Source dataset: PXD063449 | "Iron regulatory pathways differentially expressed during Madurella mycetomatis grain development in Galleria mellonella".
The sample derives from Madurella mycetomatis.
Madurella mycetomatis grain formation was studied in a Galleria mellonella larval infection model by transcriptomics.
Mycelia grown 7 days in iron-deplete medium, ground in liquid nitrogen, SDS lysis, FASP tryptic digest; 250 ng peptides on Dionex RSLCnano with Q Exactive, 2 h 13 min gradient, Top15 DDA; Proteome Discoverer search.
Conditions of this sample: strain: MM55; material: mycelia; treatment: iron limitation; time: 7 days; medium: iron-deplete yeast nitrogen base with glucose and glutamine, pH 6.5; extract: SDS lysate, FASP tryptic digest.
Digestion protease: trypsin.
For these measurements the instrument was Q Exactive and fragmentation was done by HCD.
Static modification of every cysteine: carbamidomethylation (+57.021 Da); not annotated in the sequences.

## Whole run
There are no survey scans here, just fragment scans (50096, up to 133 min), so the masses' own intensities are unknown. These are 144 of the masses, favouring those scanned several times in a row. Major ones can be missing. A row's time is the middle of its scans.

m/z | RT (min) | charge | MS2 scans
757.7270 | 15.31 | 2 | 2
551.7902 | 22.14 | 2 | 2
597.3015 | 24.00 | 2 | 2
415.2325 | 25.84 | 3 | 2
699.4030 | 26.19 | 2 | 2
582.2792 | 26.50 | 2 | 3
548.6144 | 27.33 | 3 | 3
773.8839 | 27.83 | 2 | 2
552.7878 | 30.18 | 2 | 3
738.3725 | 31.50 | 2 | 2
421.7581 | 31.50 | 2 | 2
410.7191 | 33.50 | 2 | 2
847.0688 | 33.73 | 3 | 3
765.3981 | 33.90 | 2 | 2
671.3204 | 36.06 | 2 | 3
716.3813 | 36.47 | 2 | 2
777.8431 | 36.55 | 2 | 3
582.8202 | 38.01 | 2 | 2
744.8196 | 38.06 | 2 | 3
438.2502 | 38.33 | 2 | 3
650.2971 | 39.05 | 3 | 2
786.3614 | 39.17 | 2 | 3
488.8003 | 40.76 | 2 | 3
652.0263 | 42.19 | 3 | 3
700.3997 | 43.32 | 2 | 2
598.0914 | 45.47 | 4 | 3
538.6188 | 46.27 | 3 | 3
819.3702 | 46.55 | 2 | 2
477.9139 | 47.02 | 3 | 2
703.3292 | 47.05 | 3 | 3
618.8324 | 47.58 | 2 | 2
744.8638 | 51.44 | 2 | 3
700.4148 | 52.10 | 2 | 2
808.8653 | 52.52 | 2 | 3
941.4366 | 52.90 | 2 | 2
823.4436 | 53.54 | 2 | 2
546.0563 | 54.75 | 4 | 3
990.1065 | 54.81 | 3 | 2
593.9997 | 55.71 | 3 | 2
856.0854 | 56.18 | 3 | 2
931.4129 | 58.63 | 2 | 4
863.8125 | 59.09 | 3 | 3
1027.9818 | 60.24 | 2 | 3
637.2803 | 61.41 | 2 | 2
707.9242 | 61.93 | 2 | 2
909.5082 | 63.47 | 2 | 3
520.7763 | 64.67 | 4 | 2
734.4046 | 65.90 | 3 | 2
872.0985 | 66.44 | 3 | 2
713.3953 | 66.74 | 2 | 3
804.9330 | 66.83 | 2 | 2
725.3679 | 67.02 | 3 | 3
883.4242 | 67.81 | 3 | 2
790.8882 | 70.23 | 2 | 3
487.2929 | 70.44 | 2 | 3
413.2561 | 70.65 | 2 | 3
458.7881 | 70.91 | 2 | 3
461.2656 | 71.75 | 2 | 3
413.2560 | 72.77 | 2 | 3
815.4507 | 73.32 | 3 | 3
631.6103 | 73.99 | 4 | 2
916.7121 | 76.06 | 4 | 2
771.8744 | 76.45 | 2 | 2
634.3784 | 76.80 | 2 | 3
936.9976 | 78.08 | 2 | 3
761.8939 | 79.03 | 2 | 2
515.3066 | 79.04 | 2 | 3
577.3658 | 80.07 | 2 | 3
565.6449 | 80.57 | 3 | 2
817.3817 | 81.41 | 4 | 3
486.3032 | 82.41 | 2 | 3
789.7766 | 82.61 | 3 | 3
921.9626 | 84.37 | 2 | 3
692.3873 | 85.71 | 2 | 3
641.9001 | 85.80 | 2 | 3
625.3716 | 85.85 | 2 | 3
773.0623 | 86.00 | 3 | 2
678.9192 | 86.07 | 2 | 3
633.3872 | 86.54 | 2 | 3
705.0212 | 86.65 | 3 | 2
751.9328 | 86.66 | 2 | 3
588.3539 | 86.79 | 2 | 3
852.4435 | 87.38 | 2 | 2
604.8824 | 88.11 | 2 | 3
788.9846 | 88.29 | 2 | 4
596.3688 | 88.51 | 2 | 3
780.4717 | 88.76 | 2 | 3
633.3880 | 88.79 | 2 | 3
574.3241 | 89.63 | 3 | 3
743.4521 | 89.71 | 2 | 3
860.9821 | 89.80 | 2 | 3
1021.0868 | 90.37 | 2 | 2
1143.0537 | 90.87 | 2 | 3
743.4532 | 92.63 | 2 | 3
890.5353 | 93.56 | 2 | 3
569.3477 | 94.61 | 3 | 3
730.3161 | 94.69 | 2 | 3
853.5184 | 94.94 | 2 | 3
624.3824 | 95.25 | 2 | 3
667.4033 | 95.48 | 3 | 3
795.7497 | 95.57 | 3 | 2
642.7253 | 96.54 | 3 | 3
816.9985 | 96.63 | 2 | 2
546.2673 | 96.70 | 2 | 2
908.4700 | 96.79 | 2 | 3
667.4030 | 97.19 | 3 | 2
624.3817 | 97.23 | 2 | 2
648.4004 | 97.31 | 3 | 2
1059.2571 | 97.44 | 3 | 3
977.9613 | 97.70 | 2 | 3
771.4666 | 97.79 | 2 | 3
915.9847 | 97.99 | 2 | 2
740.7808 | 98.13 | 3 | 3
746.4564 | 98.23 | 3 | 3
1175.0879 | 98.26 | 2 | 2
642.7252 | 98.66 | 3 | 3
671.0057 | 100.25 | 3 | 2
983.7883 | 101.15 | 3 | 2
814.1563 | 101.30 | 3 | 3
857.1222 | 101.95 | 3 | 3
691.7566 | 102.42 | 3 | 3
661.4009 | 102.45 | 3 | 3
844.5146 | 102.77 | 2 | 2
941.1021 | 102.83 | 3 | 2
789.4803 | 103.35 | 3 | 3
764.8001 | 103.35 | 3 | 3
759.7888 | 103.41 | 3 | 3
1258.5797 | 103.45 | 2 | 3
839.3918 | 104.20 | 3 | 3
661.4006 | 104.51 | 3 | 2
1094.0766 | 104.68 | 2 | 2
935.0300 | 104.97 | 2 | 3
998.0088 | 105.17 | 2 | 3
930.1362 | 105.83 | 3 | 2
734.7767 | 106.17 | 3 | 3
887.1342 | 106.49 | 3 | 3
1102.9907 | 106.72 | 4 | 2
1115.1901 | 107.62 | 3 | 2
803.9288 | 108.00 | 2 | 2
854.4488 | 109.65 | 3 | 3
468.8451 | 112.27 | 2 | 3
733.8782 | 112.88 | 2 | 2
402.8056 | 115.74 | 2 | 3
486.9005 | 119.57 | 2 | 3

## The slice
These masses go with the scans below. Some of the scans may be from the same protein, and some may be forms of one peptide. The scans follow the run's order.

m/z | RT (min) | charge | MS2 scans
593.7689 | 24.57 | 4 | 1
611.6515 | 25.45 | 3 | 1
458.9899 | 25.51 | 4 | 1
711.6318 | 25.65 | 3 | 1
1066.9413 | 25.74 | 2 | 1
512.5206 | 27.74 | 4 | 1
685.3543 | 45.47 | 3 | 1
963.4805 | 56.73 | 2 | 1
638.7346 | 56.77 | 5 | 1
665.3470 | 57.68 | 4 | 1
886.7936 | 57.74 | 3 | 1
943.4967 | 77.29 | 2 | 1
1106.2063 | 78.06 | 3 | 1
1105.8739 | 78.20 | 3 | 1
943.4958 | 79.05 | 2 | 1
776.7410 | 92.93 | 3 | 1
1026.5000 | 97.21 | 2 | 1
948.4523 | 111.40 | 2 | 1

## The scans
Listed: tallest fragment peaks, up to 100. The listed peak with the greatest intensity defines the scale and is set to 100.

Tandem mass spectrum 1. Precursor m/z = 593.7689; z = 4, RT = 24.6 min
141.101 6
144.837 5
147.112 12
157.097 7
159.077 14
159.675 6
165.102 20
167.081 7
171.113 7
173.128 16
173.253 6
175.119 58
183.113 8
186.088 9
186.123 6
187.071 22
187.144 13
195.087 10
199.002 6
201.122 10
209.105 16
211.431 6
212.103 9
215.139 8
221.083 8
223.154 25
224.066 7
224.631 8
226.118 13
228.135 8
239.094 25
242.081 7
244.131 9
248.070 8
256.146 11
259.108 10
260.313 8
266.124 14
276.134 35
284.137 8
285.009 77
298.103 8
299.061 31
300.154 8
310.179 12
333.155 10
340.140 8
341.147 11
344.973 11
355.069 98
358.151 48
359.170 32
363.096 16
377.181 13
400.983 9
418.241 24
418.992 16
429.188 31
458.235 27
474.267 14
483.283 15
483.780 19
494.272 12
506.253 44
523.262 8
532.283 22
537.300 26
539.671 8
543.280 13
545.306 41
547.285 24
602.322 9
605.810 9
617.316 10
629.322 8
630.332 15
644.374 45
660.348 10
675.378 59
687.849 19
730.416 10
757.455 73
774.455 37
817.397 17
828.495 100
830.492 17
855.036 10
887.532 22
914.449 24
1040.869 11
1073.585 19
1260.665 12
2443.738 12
Putative IDs:
1. FQTVCSDCN[+0.9840]GEGELVKEKDR (0.90)
Ions assigned:
- y1, 175.119
- b2-NH3, 259.108
- b2, 276.134
- internal GEL, 300.154
- b3-H2O, 359.170
- internal CSD, 363.096
- b3, 377.181
- y3, 418.241
- b4-H2O, 458.235
- y9²⁺, 537.300
- y4, 547.285
- y11²⁺, 630.332
- y5, 675.378
- y12²⁺, 687.849
- y6, 774.455
- y7, 887.532
- y9, 1073.585

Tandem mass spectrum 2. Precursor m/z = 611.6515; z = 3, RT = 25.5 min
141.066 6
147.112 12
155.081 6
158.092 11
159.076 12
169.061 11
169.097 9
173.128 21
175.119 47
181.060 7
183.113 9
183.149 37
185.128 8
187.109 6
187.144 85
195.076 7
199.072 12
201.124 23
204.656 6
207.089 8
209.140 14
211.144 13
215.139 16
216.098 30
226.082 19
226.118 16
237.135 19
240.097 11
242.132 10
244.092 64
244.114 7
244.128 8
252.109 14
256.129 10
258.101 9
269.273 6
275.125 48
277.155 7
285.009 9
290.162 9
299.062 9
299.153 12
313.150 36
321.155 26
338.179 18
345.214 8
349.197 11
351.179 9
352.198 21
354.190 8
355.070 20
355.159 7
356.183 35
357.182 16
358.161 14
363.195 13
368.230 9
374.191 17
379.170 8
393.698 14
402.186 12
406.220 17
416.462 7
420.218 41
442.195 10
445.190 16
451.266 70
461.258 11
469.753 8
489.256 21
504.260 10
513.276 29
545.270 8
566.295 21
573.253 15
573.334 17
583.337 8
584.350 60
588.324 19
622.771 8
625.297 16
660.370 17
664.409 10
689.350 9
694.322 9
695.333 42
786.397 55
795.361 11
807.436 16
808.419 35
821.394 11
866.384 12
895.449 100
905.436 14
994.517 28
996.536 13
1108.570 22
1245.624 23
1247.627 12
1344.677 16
Putative IDs:
1. TIHHVHNVSLEDIYR (0.99)
Ions assigned:
- y1-NH3, 158.092
- y1, 175.119
- a2, 187.144
- b2, 215.139
- y2-NH3, 321.155
- y2, 338.179
- internal VHN, 351.179
- b3, 352.198
- b6-H2O²⁺, 354.190
- internal LED, 358.161
- b6²⁺, 363.195
- internal HHV, 374.191
- b7²⁺, 420.218
- internal SLED, 445.190
- y3, 451.266
- a4, 461.258
- b8²⁺, 469.753
- b4, 489.256
- b9-H2O²⁺, 504.260
- y4, 566.295
- b5, 588.324
- y5, 695.333
- y6, 808.419
- b14-NH3²⁺, 821.394
- y7, 895.449
- y8, 994.517
- y9, 1108.570
- y10, 1245.624
- y11, 1344.677

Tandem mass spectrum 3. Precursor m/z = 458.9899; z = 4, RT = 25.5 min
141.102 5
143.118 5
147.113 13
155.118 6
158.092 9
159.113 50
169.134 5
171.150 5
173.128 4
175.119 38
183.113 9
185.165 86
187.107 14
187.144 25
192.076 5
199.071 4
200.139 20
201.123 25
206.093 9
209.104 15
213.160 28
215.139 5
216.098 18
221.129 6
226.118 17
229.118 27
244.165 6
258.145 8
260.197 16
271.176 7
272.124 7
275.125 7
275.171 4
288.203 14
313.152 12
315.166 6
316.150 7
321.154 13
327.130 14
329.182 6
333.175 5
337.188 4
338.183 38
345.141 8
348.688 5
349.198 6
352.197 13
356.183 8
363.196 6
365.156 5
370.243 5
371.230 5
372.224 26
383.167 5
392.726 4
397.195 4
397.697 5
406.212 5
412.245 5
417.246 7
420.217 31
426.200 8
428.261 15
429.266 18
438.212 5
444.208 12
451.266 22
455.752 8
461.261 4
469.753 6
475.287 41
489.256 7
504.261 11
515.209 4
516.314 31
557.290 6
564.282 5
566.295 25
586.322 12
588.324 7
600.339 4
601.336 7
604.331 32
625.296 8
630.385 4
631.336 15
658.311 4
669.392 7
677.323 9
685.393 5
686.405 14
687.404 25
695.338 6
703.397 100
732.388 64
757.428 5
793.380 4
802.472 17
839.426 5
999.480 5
Same neutral mass as scan 2, at another charge and at about the same time. Shared peaks include that scan's b6²⁺, b7²⁺, b8²⁺, y1, y2, y3, y4 and y5.
Putative IDs:
1. TIHHVHNVSLEDIYR (0.99)
Ions assigned:
- y1-NH3, 158.092
- y1, 175.119
- a2, 187.144
- b2, 215.139
- y2-NH3, 321.154
- y2, 338.183
- b3, 352.197
- b6²⁺, 363.196
- b7²⁺, 420.217
- internal HNVS, 438.212
- y3, 451.266
- a4, 461.261
- b8²⁺, 469.753
- b4, 489.256
- b9-H2O²⁺, 504.261
- y4, 566.295
- b5, 588.324
- y5-H2O, 677.323
- y5, 695.338
- b7, 839.426

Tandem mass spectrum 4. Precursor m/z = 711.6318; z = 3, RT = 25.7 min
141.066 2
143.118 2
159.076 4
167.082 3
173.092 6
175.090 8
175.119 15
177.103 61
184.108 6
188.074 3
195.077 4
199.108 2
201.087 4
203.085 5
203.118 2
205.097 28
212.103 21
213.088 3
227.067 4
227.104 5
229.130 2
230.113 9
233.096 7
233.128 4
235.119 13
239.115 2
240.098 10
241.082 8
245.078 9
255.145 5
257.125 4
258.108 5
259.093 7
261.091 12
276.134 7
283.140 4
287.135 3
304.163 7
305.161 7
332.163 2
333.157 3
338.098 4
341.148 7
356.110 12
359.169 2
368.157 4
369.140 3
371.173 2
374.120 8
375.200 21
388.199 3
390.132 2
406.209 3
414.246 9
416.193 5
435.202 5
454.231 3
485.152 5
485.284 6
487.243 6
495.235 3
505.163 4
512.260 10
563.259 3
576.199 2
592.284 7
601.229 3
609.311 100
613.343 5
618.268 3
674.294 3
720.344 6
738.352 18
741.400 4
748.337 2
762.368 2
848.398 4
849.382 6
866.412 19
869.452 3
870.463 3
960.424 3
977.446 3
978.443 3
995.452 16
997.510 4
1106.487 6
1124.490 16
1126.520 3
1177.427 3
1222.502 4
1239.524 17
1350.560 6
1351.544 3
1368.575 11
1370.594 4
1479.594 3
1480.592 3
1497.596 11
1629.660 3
Putative IDs:
1. GFAGTAMEEDEEQEPHAER (0.99)
Ions assigned:
- internal GT-H2O, 141.066
- internal GT, 159.076
- internal TA, 173.092
- internal AM-CO, 175.090
- y1, 175.119
- a2, 177.103
- internal EP-CO, 199.108
- internal AE, 201.087
- internal AM, 203.085
- b2, 205.097
- internal AGT-H2O, 212.103
- internal ED-H2O, 227.067
- internal EP, 227.104
- internal AGT, 230.113
- internal ME-CO, 233.096
- internal PH, 235.119
- internal EQ-H2O, 240.098
- internal EE-H2O, 241.082
- internal ED, 245.078
- internal EQ, 258.108
- internal EE, 259.093
- internal ME, 261.091
- b3, 276.134
- y2-NH3, 287.135
- y2, 304.163
- y5²⁺, 305.161
- b4, 333.157
- internal EED-H2O, 356.110
- internal EED, 374.120
- y3, 375.200
- internal MEE, 390.132
- b5-H2O, 416.193
- internal EPHA, 435.202
- y4-NH3, 495.235
- internal MEED, 505.163
- y4, 512.260
- y5-NH3, 592.284
- y5, 609.311
- b7-H2O, 618.268
- y6-H2O, 720.344
- y6, 738.352
- y7-H2O, 848.398
- y7-NH3, 849.382
- y7, 866.412
- y8-H2O, 977.446
- y8-NH3, 978.443
- y8, 995.452
- y9-H2O, 1106.487
- y9, 1124.490
- y10-NH3, 1222.502
- y10, 1239.524
- y11-H2O, 1350.560
- y11-NH3, 1351.544
- y11, 1368.575
- y12-H2O, 1479.594
- y12-NH3, 1480.592
- y12, 1497.596

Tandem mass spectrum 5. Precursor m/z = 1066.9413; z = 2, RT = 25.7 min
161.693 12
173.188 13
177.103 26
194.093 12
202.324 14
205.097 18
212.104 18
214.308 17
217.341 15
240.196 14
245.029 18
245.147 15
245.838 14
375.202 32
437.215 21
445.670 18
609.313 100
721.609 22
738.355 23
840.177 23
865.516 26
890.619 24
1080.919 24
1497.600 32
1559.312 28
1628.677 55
The same neutral mass as scan 4, in a different charge state and at about the same time. The peaks in common include that scan's b2, y3, y5, y6 and y12.
Putative IDs:
1. GFAGTAMEEDEEQEPHAER (0.90)
Ions assigned:
- a2, 177.103
- b2, 205.097
- y3, 375.202
- y5, 609.313
- y6, 738.355
- y12, 1497.600
- y13, 1628.677

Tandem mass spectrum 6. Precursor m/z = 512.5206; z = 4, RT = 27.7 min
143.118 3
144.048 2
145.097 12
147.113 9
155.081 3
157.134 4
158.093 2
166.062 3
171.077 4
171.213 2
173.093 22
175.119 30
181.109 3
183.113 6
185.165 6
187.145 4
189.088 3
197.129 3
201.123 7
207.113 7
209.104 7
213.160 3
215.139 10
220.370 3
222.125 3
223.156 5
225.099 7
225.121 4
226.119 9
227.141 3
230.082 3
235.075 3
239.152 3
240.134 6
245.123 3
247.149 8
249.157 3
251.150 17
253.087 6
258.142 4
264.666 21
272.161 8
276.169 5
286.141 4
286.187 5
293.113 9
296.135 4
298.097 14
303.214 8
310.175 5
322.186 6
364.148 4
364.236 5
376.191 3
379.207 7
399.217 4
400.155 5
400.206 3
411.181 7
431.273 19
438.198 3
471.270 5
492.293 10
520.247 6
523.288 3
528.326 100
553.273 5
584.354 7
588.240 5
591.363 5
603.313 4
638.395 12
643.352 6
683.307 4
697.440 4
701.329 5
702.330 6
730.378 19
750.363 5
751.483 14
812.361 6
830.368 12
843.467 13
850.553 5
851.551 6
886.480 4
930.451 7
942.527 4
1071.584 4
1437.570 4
Putative IDs:
1. FKEISHAYEVLSDPQKR (0.99)
Ions assigned:
- y1-NH3, 158.093
- y1, 175.119
- y4²⁺, 264.666
- b2, 276.169
- y2-NH3, 286.187
- internal SHA, 296.135
- y2, 303.214
- y5²⁺, 322.186
- internal AYE, 364.148
- y3, 431.273
- y4, 528.326
- b9²⁺, 553.273
- y5, 643.352
- y6, 730.378
- y7, 843.467
- y8, 942.527
- y9, 1071.584

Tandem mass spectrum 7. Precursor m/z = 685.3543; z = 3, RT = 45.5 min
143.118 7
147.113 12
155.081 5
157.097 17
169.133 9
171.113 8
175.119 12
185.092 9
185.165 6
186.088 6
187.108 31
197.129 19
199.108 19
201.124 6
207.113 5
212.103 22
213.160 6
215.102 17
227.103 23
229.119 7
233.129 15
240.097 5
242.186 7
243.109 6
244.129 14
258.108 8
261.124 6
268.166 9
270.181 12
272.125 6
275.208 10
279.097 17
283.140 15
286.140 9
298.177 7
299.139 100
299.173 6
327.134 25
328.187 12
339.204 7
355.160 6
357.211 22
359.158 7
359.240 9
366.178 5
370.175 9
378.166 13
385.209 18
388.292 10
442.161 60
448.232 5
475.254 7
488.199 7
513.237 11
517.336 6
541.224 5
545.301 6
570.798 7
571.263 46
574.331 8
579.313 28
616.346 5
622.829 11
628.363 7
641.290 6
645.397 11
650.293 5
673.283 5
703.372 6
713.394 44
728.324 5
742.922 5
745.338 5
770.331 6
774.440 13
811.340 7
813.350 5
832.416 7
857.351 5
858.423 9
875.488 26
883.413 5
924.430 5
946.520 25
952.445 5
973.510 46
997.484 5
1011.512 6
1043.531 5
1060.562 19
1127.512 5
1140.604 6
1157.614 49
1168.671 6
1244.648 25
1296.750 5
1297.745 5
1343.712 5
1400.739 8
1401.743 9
Putative IDs:
1. YYDVLGVSPNATEQELKK (0.99)
Ions assigned:
- y1, 147.113
- internal GVS, 244.129
- internal VLG, 270.181
- y2, 275.208
- internal PNA, 283.140
- a2, 299.139
- b2, 327.134
- internal DVL, 328.187
- internal LGVS, 357.211
- internal TEQ, 359.158
- internal SPNA, 370.175
- internal YDV, 378.166
- internal DVLG, 385.209
- y3, 388.292
- b3, 442.161
- internal TEQE, 488.199
- a4, 513.237
- y4, 517.336
- b4, 541.224
- y10-NH3²⁺, 570.798
- y10²⁺, 579.313
- y11²⁺, 622.829
- y5-NH3, 628.363
- internal PNATEQ, 641.290
- y5, 645.397
- y6, 774.440
- y7, 875.488
- y8, 946.520
- y9-NH3, 1043.531
- y9, 1060.562
- y10, 1157.614
- y11, 1244.648
- y12, 1343.712
- y13, 1400.739
- y13 iso1, 1401.743

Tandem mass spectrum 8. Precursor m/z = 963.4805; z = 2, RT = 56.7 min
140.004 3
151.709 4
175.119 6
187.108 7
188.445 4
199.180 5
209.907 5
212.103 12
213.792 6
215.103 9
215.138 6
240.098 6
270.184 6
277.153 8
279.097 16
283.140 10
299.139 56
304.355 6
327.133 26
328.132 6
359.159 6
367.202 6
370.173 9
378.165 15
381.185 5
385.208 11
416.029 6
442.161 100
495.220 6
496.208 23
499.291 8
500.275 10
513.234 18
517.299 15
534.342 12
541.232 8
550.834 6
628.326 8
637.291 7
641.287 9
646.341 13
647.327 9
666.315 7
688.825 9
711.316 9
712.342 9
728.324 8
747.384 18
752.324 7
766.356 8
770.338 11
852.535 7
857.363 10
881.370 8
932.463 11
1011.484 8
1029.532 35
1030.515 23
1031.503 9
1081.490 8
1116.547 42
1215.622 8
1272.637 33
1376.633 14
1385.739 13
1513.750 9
Compared with scan 7, the neutral mass is about 128.09 Da lighter. Recurring here: that scan's b2, b3 and b4. Moved by the same mass: scan 7's y5 to 517.299 (y4 here), y6 to 646.341 (y5 here), y7 to 747.384 (y6 here), y9 to 932.463 (y8 here), y10 to 1029.532 (y9 here).
Putative IDs:
1. YYDVLGVSPNATEQELK (0.99)
Ions assigned:
- internal VS, 187.108
- internal PN, 212.103
- internal DV, 215.103
- internal VLG, 270.184
- internal YD, 279.097
- internal PNA, 283.140
- a2, 299.139
- b2, 327.133
- internal TEQ, 359.159
- internal SPNA, 370.173
- internal YDV, 378.165
- internal DVLG, 385.208
- b3, 442.161
- y4-H2O, 499.291
- y4-NH3, 500.275
- a4, 513.234
- y4, 517.299
- b4, 541.232
- y5-H2O, 628.326
- internal PNATEQ, 641.287
- y5, 646.341
- y6, 747.384
- y8, 932.463
- y9, 1029.532
- y10, 1116.547
- y11, 1215.622
- y12, 1272.637
- y13, 1385.739

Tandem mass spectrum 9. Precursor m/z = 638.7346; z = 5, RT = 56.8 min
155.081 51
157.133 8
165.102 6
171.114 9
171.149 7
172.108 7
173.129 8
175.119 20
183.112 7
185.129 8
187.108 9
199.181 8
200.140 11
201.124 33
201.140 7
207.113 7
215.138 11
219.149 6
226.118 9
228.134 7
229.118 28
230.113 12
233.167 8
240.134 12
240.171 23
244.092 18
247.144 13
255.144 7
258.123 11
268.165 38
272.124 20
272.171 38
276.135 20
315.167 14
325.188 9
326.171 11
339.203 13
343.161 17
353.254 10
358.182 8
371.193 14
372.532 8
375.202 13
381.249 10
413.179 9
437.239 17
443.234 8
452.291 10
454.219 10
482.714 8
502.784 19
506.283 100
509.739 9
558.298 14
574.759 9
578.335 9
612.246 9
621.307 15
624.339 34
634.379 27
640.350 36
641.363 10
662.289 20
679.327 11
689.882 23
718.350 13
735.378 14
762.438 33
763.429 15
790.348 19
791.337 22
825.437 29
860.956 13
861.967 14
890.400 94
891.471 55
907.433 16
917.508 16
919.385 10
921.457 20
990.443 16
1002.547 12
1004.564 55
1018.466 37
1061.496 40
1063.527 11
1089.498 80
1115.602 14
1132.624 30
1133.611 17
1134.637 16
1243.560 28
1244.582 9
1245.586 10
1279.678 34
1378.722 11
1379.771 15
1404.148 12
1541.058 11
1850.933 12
Putative IDs:
1. VEFRGEGDQAPGILAGDVVFQIEQKPHPR (0.99)
Ions assigned:
- internal PG, 155.081
- internal LA-CO, 157.133
- internal GI, 171.114
- y1, 175.119
- internal LA, 185.129
- a2, 201.124
- internal VF-CO, 219.149
- internal APG, 226.118
- b2, 229.118
- internal DQ, 244.092
- internal VF, 247.144
- y2-NH3, 255.144
- internal PGI, 268.165
- internal GDV, 272.124
- y2, 272.171
- internal FQ, 276.135
- internal APGI, 339.203
- internal AGDV, 343.161
- b3-H2O, 358.182
- internal QIE, 371.193
- internal VFQ, 375.202
- internal PGIL, 381.249
- y7-H2O²⁺, 437.239
- y8²⁺, 502.784
- y4, 506.283
- b9²⁺, 509.739
- y9-NH3²⁺, 558.298
- y5, 634.379
- y10²⁺, 640.350
- y11²⁺, 689.882
- b6, 718.350
- b14²⁺, 735.378
- y6, 762.438
- y14²⁺, 825.437
- y15²⁺, 860.956
- b8, 890.400
- y7, 891.471
- y16²⁺, 917.508
- y18²⁺, 1002.547
- y8, 1004.564
- b9, 1018.466
- a10, 1061.496
- b10, 1089.498
- y9-NH3, 1115.602
- y9, 1132.624
- b12, 1243.560
- y10, 1279.678

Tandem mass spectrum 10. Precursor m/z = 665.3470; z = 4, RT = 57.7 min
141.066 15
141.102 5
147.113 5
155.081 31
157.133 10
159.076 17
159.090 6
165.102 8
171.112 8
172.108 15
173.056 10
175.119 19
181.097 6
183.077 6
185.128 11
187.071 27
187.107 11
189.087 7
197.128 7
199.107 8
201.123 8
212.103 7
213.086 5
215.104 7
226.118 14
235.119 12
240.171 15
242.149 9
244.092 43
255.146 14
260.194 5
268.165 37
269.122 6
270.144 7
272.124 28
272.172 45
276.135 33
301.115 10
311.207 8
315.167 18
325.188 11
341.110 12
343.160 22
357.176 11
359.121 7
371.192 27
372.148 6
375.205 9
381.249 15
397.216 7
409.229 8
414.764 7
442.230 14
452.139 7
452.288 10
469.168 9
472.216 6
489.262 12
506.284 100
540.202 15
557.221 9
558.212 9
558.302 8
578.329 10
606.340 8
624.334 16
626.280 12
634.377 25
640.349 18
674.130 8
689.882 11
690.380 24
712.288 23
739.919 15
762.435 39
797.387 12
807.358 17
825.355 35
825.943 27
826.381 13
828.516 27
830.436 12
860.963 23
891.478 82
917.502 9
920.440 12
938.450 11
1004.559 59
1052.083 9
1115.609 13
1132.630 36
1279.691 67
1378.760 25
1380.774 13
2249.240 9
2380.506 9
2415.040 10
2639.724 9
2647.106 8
Against scan 9, the neutral mass is about 531.28 Da lighter. The peaks in common include scan 9's y7, y8, y9, y10, y10²⁺, y11²⁺, y15²⁺ and y16²⁺. Moved by the same mass: that scan's b6 to 187.071 (b2 here), b8 to 359.121 (b4 here), b10 to 558.212 (b6 here), b12 to 712.288 (b8 here).
Putative IDs:
1. GEGDQAPGILAGDVVFQIEQKPHPR (0.99)
Ions assigned:
- internal PG, 155.081
- internal LA-CO, 157.133
- a2, 159.076
- internal GI, 171.112
- internal GD, 173.056
- y1, 175.119
- internal LA, 185.128
- b2, 187.071
- internal DV-CO, 187.107
- internal DV, 215.104
- internal APG, 226.118
- internal PH, 235.119
- internal QI, 242.149
- b3, 244.092
- y2-NH3, 255.146
- internal PGI, 268.165
- internal GDV, 272.124
- y2, 272.172
- internal FQ, 276.135
- internal GDQ, 301.115
- b4-H2O, 341.110
- internal AGDV, 343.160
- internal LAGD, 357.176
- b4, 359.121
- internal QIE, 371.192
- internal GDQA, 372.148
- internal VFQ, 375.205
- internal PGIL, 381.249
- y3, 409.229
- internal PGILA, 452.288
- b5-H2O, 469.168
- y4-NH3, 489.262
- y4, 506.284
- b6-H2O, 540.202
- b6, 558.212
- y9-NH3²⁺, 558.302
- y5, 634.377
- y10²⁺, 640.349
- y11²⁺, 689.882
- b8, 712.288
- y6, 762.435
- b9-H2O, 807.358
- y15²⁺, 860.963
- y7, 891.478
- y16²⁺, 917.502
- b10-H2O, 920.440
- b10, 938.450
- y8, 1004.559
- y9, 1132.630
- y10, 1279.691
- y11, 1378.760

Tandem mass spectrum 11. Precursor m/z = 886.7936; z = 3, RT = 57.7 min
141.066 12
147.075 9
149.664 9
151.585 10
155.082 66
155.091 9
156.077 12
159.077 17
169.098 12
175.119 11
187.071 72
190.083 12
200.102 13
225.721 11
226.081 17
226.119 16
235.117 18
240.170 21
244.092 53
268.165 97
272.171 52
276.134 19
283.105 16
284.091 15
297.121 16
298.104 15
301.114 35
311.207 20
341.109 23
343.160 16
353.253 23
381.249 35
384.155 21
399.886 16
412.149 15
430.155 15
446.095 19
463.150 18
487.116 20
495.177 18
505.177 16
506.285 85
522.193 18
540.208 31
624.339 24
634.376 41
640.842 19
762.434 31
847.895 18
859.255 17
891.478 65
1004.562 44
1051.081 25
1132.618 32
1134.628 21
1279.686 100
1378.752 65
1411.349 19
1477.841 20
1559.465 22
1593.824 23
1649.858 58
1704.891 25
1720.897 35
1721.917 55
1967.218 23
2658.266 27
Same neutral mass as scan 10, in a different charge state and at about the same time. Recurring here: that scan's y4, y5, y6, y7, y8, y9, y10 and y11.
Putative IDs:
1. GEGDQAPGILAGDVVFQIEQKPHPR (0.95)
Ions assigned:
- internal PG, 155.082
- a2, 159.077
- internal AP, 169.098
- y1, 175.119
- b2, 187.071
- internal QA, 200.102
- b3-H2O, 226.081
- internal APG, 226.119
- internal PH, 235.117
- b3, 244.092
- internal PGI, 268.165
- y2, 272.171
- internal FQ, 276.134
- internal GDQ, 301.114
- b4-H2O, 341.109
- internal AGDV, 343.160
- internal PGIL, 381.249
- internal EGDQ, 430.155
- y4, 506.285
- b6-H2O, 540.208
- y5, 634.376
- y6, 762.434
- y7, 891.478
- y8, 1004.562
- y19²⁺, 1051.081
- y9, 1132.618
- y10, 1279.686
- y11, 1378.752
- y14, 1649.858
- y15, 1720.897

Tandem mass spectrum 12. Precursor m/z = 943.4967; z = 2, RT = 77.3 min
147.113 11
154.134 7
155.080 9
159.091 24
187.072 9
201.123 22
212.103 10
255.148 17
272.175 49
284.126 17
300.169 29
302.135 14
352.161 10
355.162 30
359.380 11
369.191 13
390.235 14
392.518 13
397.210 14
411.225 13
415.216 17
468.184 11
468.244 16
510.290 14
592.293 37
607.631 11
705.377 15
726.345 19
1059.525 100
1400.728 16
Putative IDs:
1. WLSVDILPGEAISN[+0.9840]GSVK (0.90)
Ions assigned:
- y1, 147.113
- internal PG, 155.080
- Imm-W, 159.091
- internal GE, 187.072
- internal LS, 201.123
- a2, 272.175
- internal PGE, 284.126
- b2, 300.169
- internal SVD, 302.135
- internal PGEA, 355.162
- b3-H2O, 369.191
- y4, 390.235
- internal LPGE, 397.210
- internal LSVD, 415.216
- internal PGEAI, 468.244
- y6, 592.293
- y7, 705.377
- y11, 1059.525
- y14, 1400.728

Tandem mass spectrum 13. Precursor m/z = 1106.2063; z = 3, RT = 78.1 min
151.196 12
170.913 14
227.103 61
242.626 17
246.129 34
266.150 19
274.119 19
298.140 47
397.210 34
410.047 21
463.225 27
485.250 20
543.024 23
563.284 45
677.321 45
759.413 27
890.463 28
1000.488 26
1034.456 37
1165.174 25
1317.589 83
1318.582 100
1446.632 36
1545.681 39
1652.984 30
Putative IDs:
1. CLPAPEITNIPPAPEAVVEPADLEDVDNSSR at M+1 (0.60)
Ions assigned:
- a2, 246.129
- internal PAP, 266.150
- b2, 274.119
- internal APE, 298.140
- internal PEAV, 397.210
- y4, 463.225
- internal PPAPEA, 563.284
- y6, 677.321
- y12, 1317.589
- y12 iso1, 1318.582
- y13, 1446.632
- y14, 1545.681

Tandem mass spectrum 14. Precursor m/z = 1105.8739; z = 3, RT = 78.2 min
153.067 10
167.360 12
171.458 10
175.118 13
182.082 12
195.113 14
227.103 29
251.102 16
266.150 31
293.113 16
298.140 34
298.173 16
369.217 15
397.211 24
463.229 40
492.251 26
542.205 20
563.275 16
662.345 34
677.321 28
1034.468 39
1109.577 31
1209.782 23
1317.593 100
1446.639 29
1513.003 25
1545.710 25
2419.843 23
Putative IDs:
1. CLPAPEITNIPPAPEAVVEPADLEDVDNSSR (0.90)
Ions assigned:
- y1, 175.118
- internal PP, 195.113
- internal PE, 227.103
- internal PAP, 266.150
- internal APE, 298.140
- internal PEAV, 397.211
- y4, 463.229
- y6, 677.321
- y9, 1034.468
- b10, 1109.577
- y12, 1317.593
- y13, 1446.639
- y14, 1545.710

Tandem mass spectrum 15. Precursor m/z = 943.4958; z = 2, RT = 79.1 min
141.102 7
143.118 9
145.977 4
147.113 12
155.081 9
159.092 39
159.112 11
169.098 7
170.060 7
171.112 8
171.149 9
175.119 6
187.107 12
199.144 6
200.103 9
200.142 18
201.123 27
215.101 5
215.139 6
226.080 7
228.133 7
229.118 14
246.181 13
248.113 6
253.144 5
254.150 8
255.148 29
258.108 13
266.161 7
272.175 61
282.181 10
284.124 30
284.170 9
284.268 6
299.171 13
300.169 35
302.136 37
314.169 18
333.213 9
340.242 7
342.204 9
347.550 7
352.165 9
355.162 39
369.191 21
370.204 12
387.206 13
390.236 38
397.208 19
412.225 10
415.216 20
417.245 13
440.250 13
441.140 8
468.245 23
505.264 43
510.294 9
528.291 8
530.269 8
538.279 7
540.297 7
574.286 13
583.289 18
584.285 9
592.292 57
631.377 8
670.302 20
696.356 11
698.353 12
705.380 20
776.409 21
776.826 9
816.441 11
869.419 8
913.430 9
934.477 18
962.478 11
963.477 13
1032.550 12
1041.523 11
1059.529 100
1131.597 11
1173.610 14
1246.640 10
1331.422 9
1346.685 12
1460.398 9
Same precursor as scan 12, but 2 min later. Recurring here: scan 12's b2, y1, y4, y6, y7 and y11.
Putative IDs:
1. WLSVDILPGEAISN[+0.9840]GSVK (0.99)
Ions assigned:
- y1, 147.113
- internal PG, 155.081
- Imm-W, 159.092
- internal SV-CO, 159.112
- internal SV-H2O, 169.098
- internal SV, 187.107
- internal LS, 201.123
- internal VD, 215.101
- internal DI, 229.118
- y2, 246.181
- internal GEA, 258.108
- a2, 272.175
- internal PGE, 284.124
- b2, 300.169
- internal SVD, 302.136
- internal EAI, 314.169
- y3, 333.213
- internal DIL, 342.204
- internal PGEA, 355.162
- b3-H2O, 369.191
- b3, 387.206
- y4, 390.236
- internal LPGE, 397.208
- internal LSVD, 415.216
- internal PGEAI, 468.245
- y5, 505.264
- y11²⁺, 530.269
- y6-H2O, 574.286
- b5-H2O, 583.289
- y6, 592.292
- y7, 705.380
- y8, 776.409
- y10, 962.478
- y10 iso1, 963.477
- y11-H2O, 1041.523
- y11, 1059.529

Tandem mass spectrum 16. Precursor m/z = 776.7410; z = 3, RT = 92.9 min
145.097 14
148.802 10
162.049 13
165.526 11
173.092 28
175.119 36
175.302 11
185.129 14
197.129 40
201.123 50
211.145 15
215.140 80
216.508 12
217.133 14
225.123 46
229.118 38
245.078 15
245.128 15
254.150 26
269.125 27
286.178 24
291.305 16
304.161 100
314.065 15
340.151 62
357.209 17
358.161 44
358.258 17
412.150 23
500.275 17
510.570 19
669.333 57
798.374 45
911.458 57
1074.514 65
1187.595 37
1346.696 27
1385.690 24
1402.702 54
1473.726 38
Putative IDs:
1. EIDLVTALAGGTIYIEHLDER (0.99)
Ions assigned:
- internal TA-CO, 145.097
- internal TA, 173.092
- y1, 175.119
- internal AL, 185.129
- internal VT, 201.123
- a2, 215.140
- b2-H2O, 225.123
- internal ID, 229.118
- internal DE, 245.078
- internal TAL, 286.178
- y2, 304.161
- b3-H2O, 340.151
- b3, 358.161
- y5, 669.333
- y6, 798.374
- y7, 911.458
- y8, 1074.514
- y9, 1187.595
- y12, 1402.702
- y13, 1473.726

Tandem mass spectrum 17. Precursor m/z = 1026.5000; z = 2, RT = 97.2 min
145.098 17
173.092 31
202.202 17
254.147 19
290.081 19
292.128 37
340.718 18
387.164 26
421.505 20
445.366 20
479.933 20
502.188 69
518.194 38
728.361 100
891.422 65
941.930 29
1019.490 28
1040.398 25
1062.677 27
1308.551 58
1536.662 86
Putative IDs:
1. RDDDLLYQCEIDLVTAL (0.90)
Ions assigned:
- internal TA-CO, 145.098
- internal TA, 173.092
- internal CE, 290.081
- internal YQ, 292.128
- b3, 387.164
- b4, 502.188
- internal CEID, 518.194
- b6, 728.361
- b7, 891.422
- b8, 1019.490
- b10, 1308.551
- b12, 1536.662

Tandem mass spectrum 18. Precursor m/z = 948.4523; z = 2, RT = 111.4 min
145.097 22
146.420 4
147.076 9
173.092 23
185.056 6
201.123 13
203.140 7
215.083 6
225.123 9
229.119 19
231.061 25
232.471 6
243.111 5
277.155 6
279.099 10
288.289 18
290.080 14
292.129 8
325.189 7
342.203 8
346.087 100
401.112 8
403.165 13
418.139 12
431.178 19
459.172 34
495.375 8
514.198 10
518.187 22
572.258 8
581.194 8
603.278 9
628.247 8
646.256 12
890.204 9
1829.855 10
Putative IDs:
1. DDDLLYQCEIDLVTAL (0.80)
Ions assigned:
- y2, 203.140
- b2, 231.061
- internal DLL, 342.203
- b3, 346.087
- internal CEI, 403.165
- internal QCE, 418.139
- a4, 431.178
- b4, 459.172
- b5, 572.258

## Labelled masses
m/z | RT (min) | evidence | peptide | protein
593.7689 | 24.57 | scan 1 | FQTVCSDCN[+0.9840]GEGELVKEKDR | Mitochondrial protein import protein mas5 (A0A175VYP8)
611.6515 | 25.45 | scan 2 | TIHHVHNVSLEDIYR | Mitochondrial protein import protein mas5 (A0A175VYP8)
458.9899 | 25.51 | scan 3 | TIHHVHNVSLEDIYR | Mitochondrial protein import protein mas5 (A0A175VYP8)
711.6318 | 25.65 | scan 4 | GFAGTAMEEDEEQEPHAER | Mitochondrial protein import protein mas5 (A0A175VYP8)
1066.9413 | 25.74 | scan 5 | GFAGTAMEEDEEQEPHAER | Mitochondrial protein import protein mas5 (A0A175VYP8)
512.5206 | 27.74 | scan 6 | FKEISHAYEVLSDPQKR | Mitochondrial protein import protein mas5 (A0A175VYP8)
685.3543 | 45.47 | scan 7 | YYDVLGVSPNATEQELKK | Mitochondrial protein import protein mas5 (A0A175VYP8)
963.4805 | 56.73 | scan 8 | YYDVLGVSPNATEQELK | Mitochondrial protein import protein mas5 (A0A175VYP8)
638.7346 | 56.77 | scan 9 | VEFRGEGDQAPGILAGDVVFQIEQKPHPR | Mitochondrial protein import protein mas5 (A0A175VYP8)
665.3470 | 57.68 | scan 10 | GEGDQAPGILAGDVVFQIEQKPHPR | Mitochondrial protein import protein mas5 (A0A175VYP8)
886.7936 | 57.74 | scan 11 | GEGDQAPGILAGDVVFQIEQKPHPR | Mitochondrial protein import protein mas5 (A0A175VYP8)
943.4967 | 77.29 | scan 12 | WLSVDILPGEAISN[+0.9840]GSVK | Mitochondrial protein import protein mas5 (A0A175VYP8)
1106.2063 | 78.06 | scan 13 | CLPAPEITNIPPAPEAVVEPADLEDVDNSSR at M+1 (uncertain) | Mitochondrial protein import protein mas5 (A0A175VYP8), if the peptide is right
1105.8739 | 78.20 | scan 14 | CLPAPEITNIPPAPEAVVEPADLEDVDNSSR | Mitochondrial protein import protein mas5 (A0A175VYP8)
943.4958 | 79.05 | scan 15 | WLSVDILPGEAISN[+0.9840]GSVK | Mitochondrial protein import protein mas5 (A0A175VYP8)
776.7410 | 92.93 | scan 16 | EIDLVTALAGGTIYIEHLDER | Mitochondrial protein import protein mas5 (A0A175VYP8)
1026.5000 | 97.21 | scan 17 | RDDDLLYQCEIDLVTAL | Mitochondrial protein import protein mas5 (A0A175VYP8)
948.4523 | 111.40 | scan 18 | DDDLLYQCEIDLVTAL (uncertain) | Mitochondrial protein import protein mas5 (A0A175VYP8), if the peptide is right

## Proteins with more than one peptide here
- Scans 1, 2, 3, 4, 5, 6, 7, 8, 9, 10, 11, 12, 14, 15, 16 and 17: 12 peptides of Mitochondrial protein import protein mas5 (MMYC01_207369, A0A175VYP8). These scans cover residues 7-24, 48-64, 122-136, 188-207, 237-265, 269-316 and 360-409 of its 415 residues. Scans 13 and 18 may belong here too.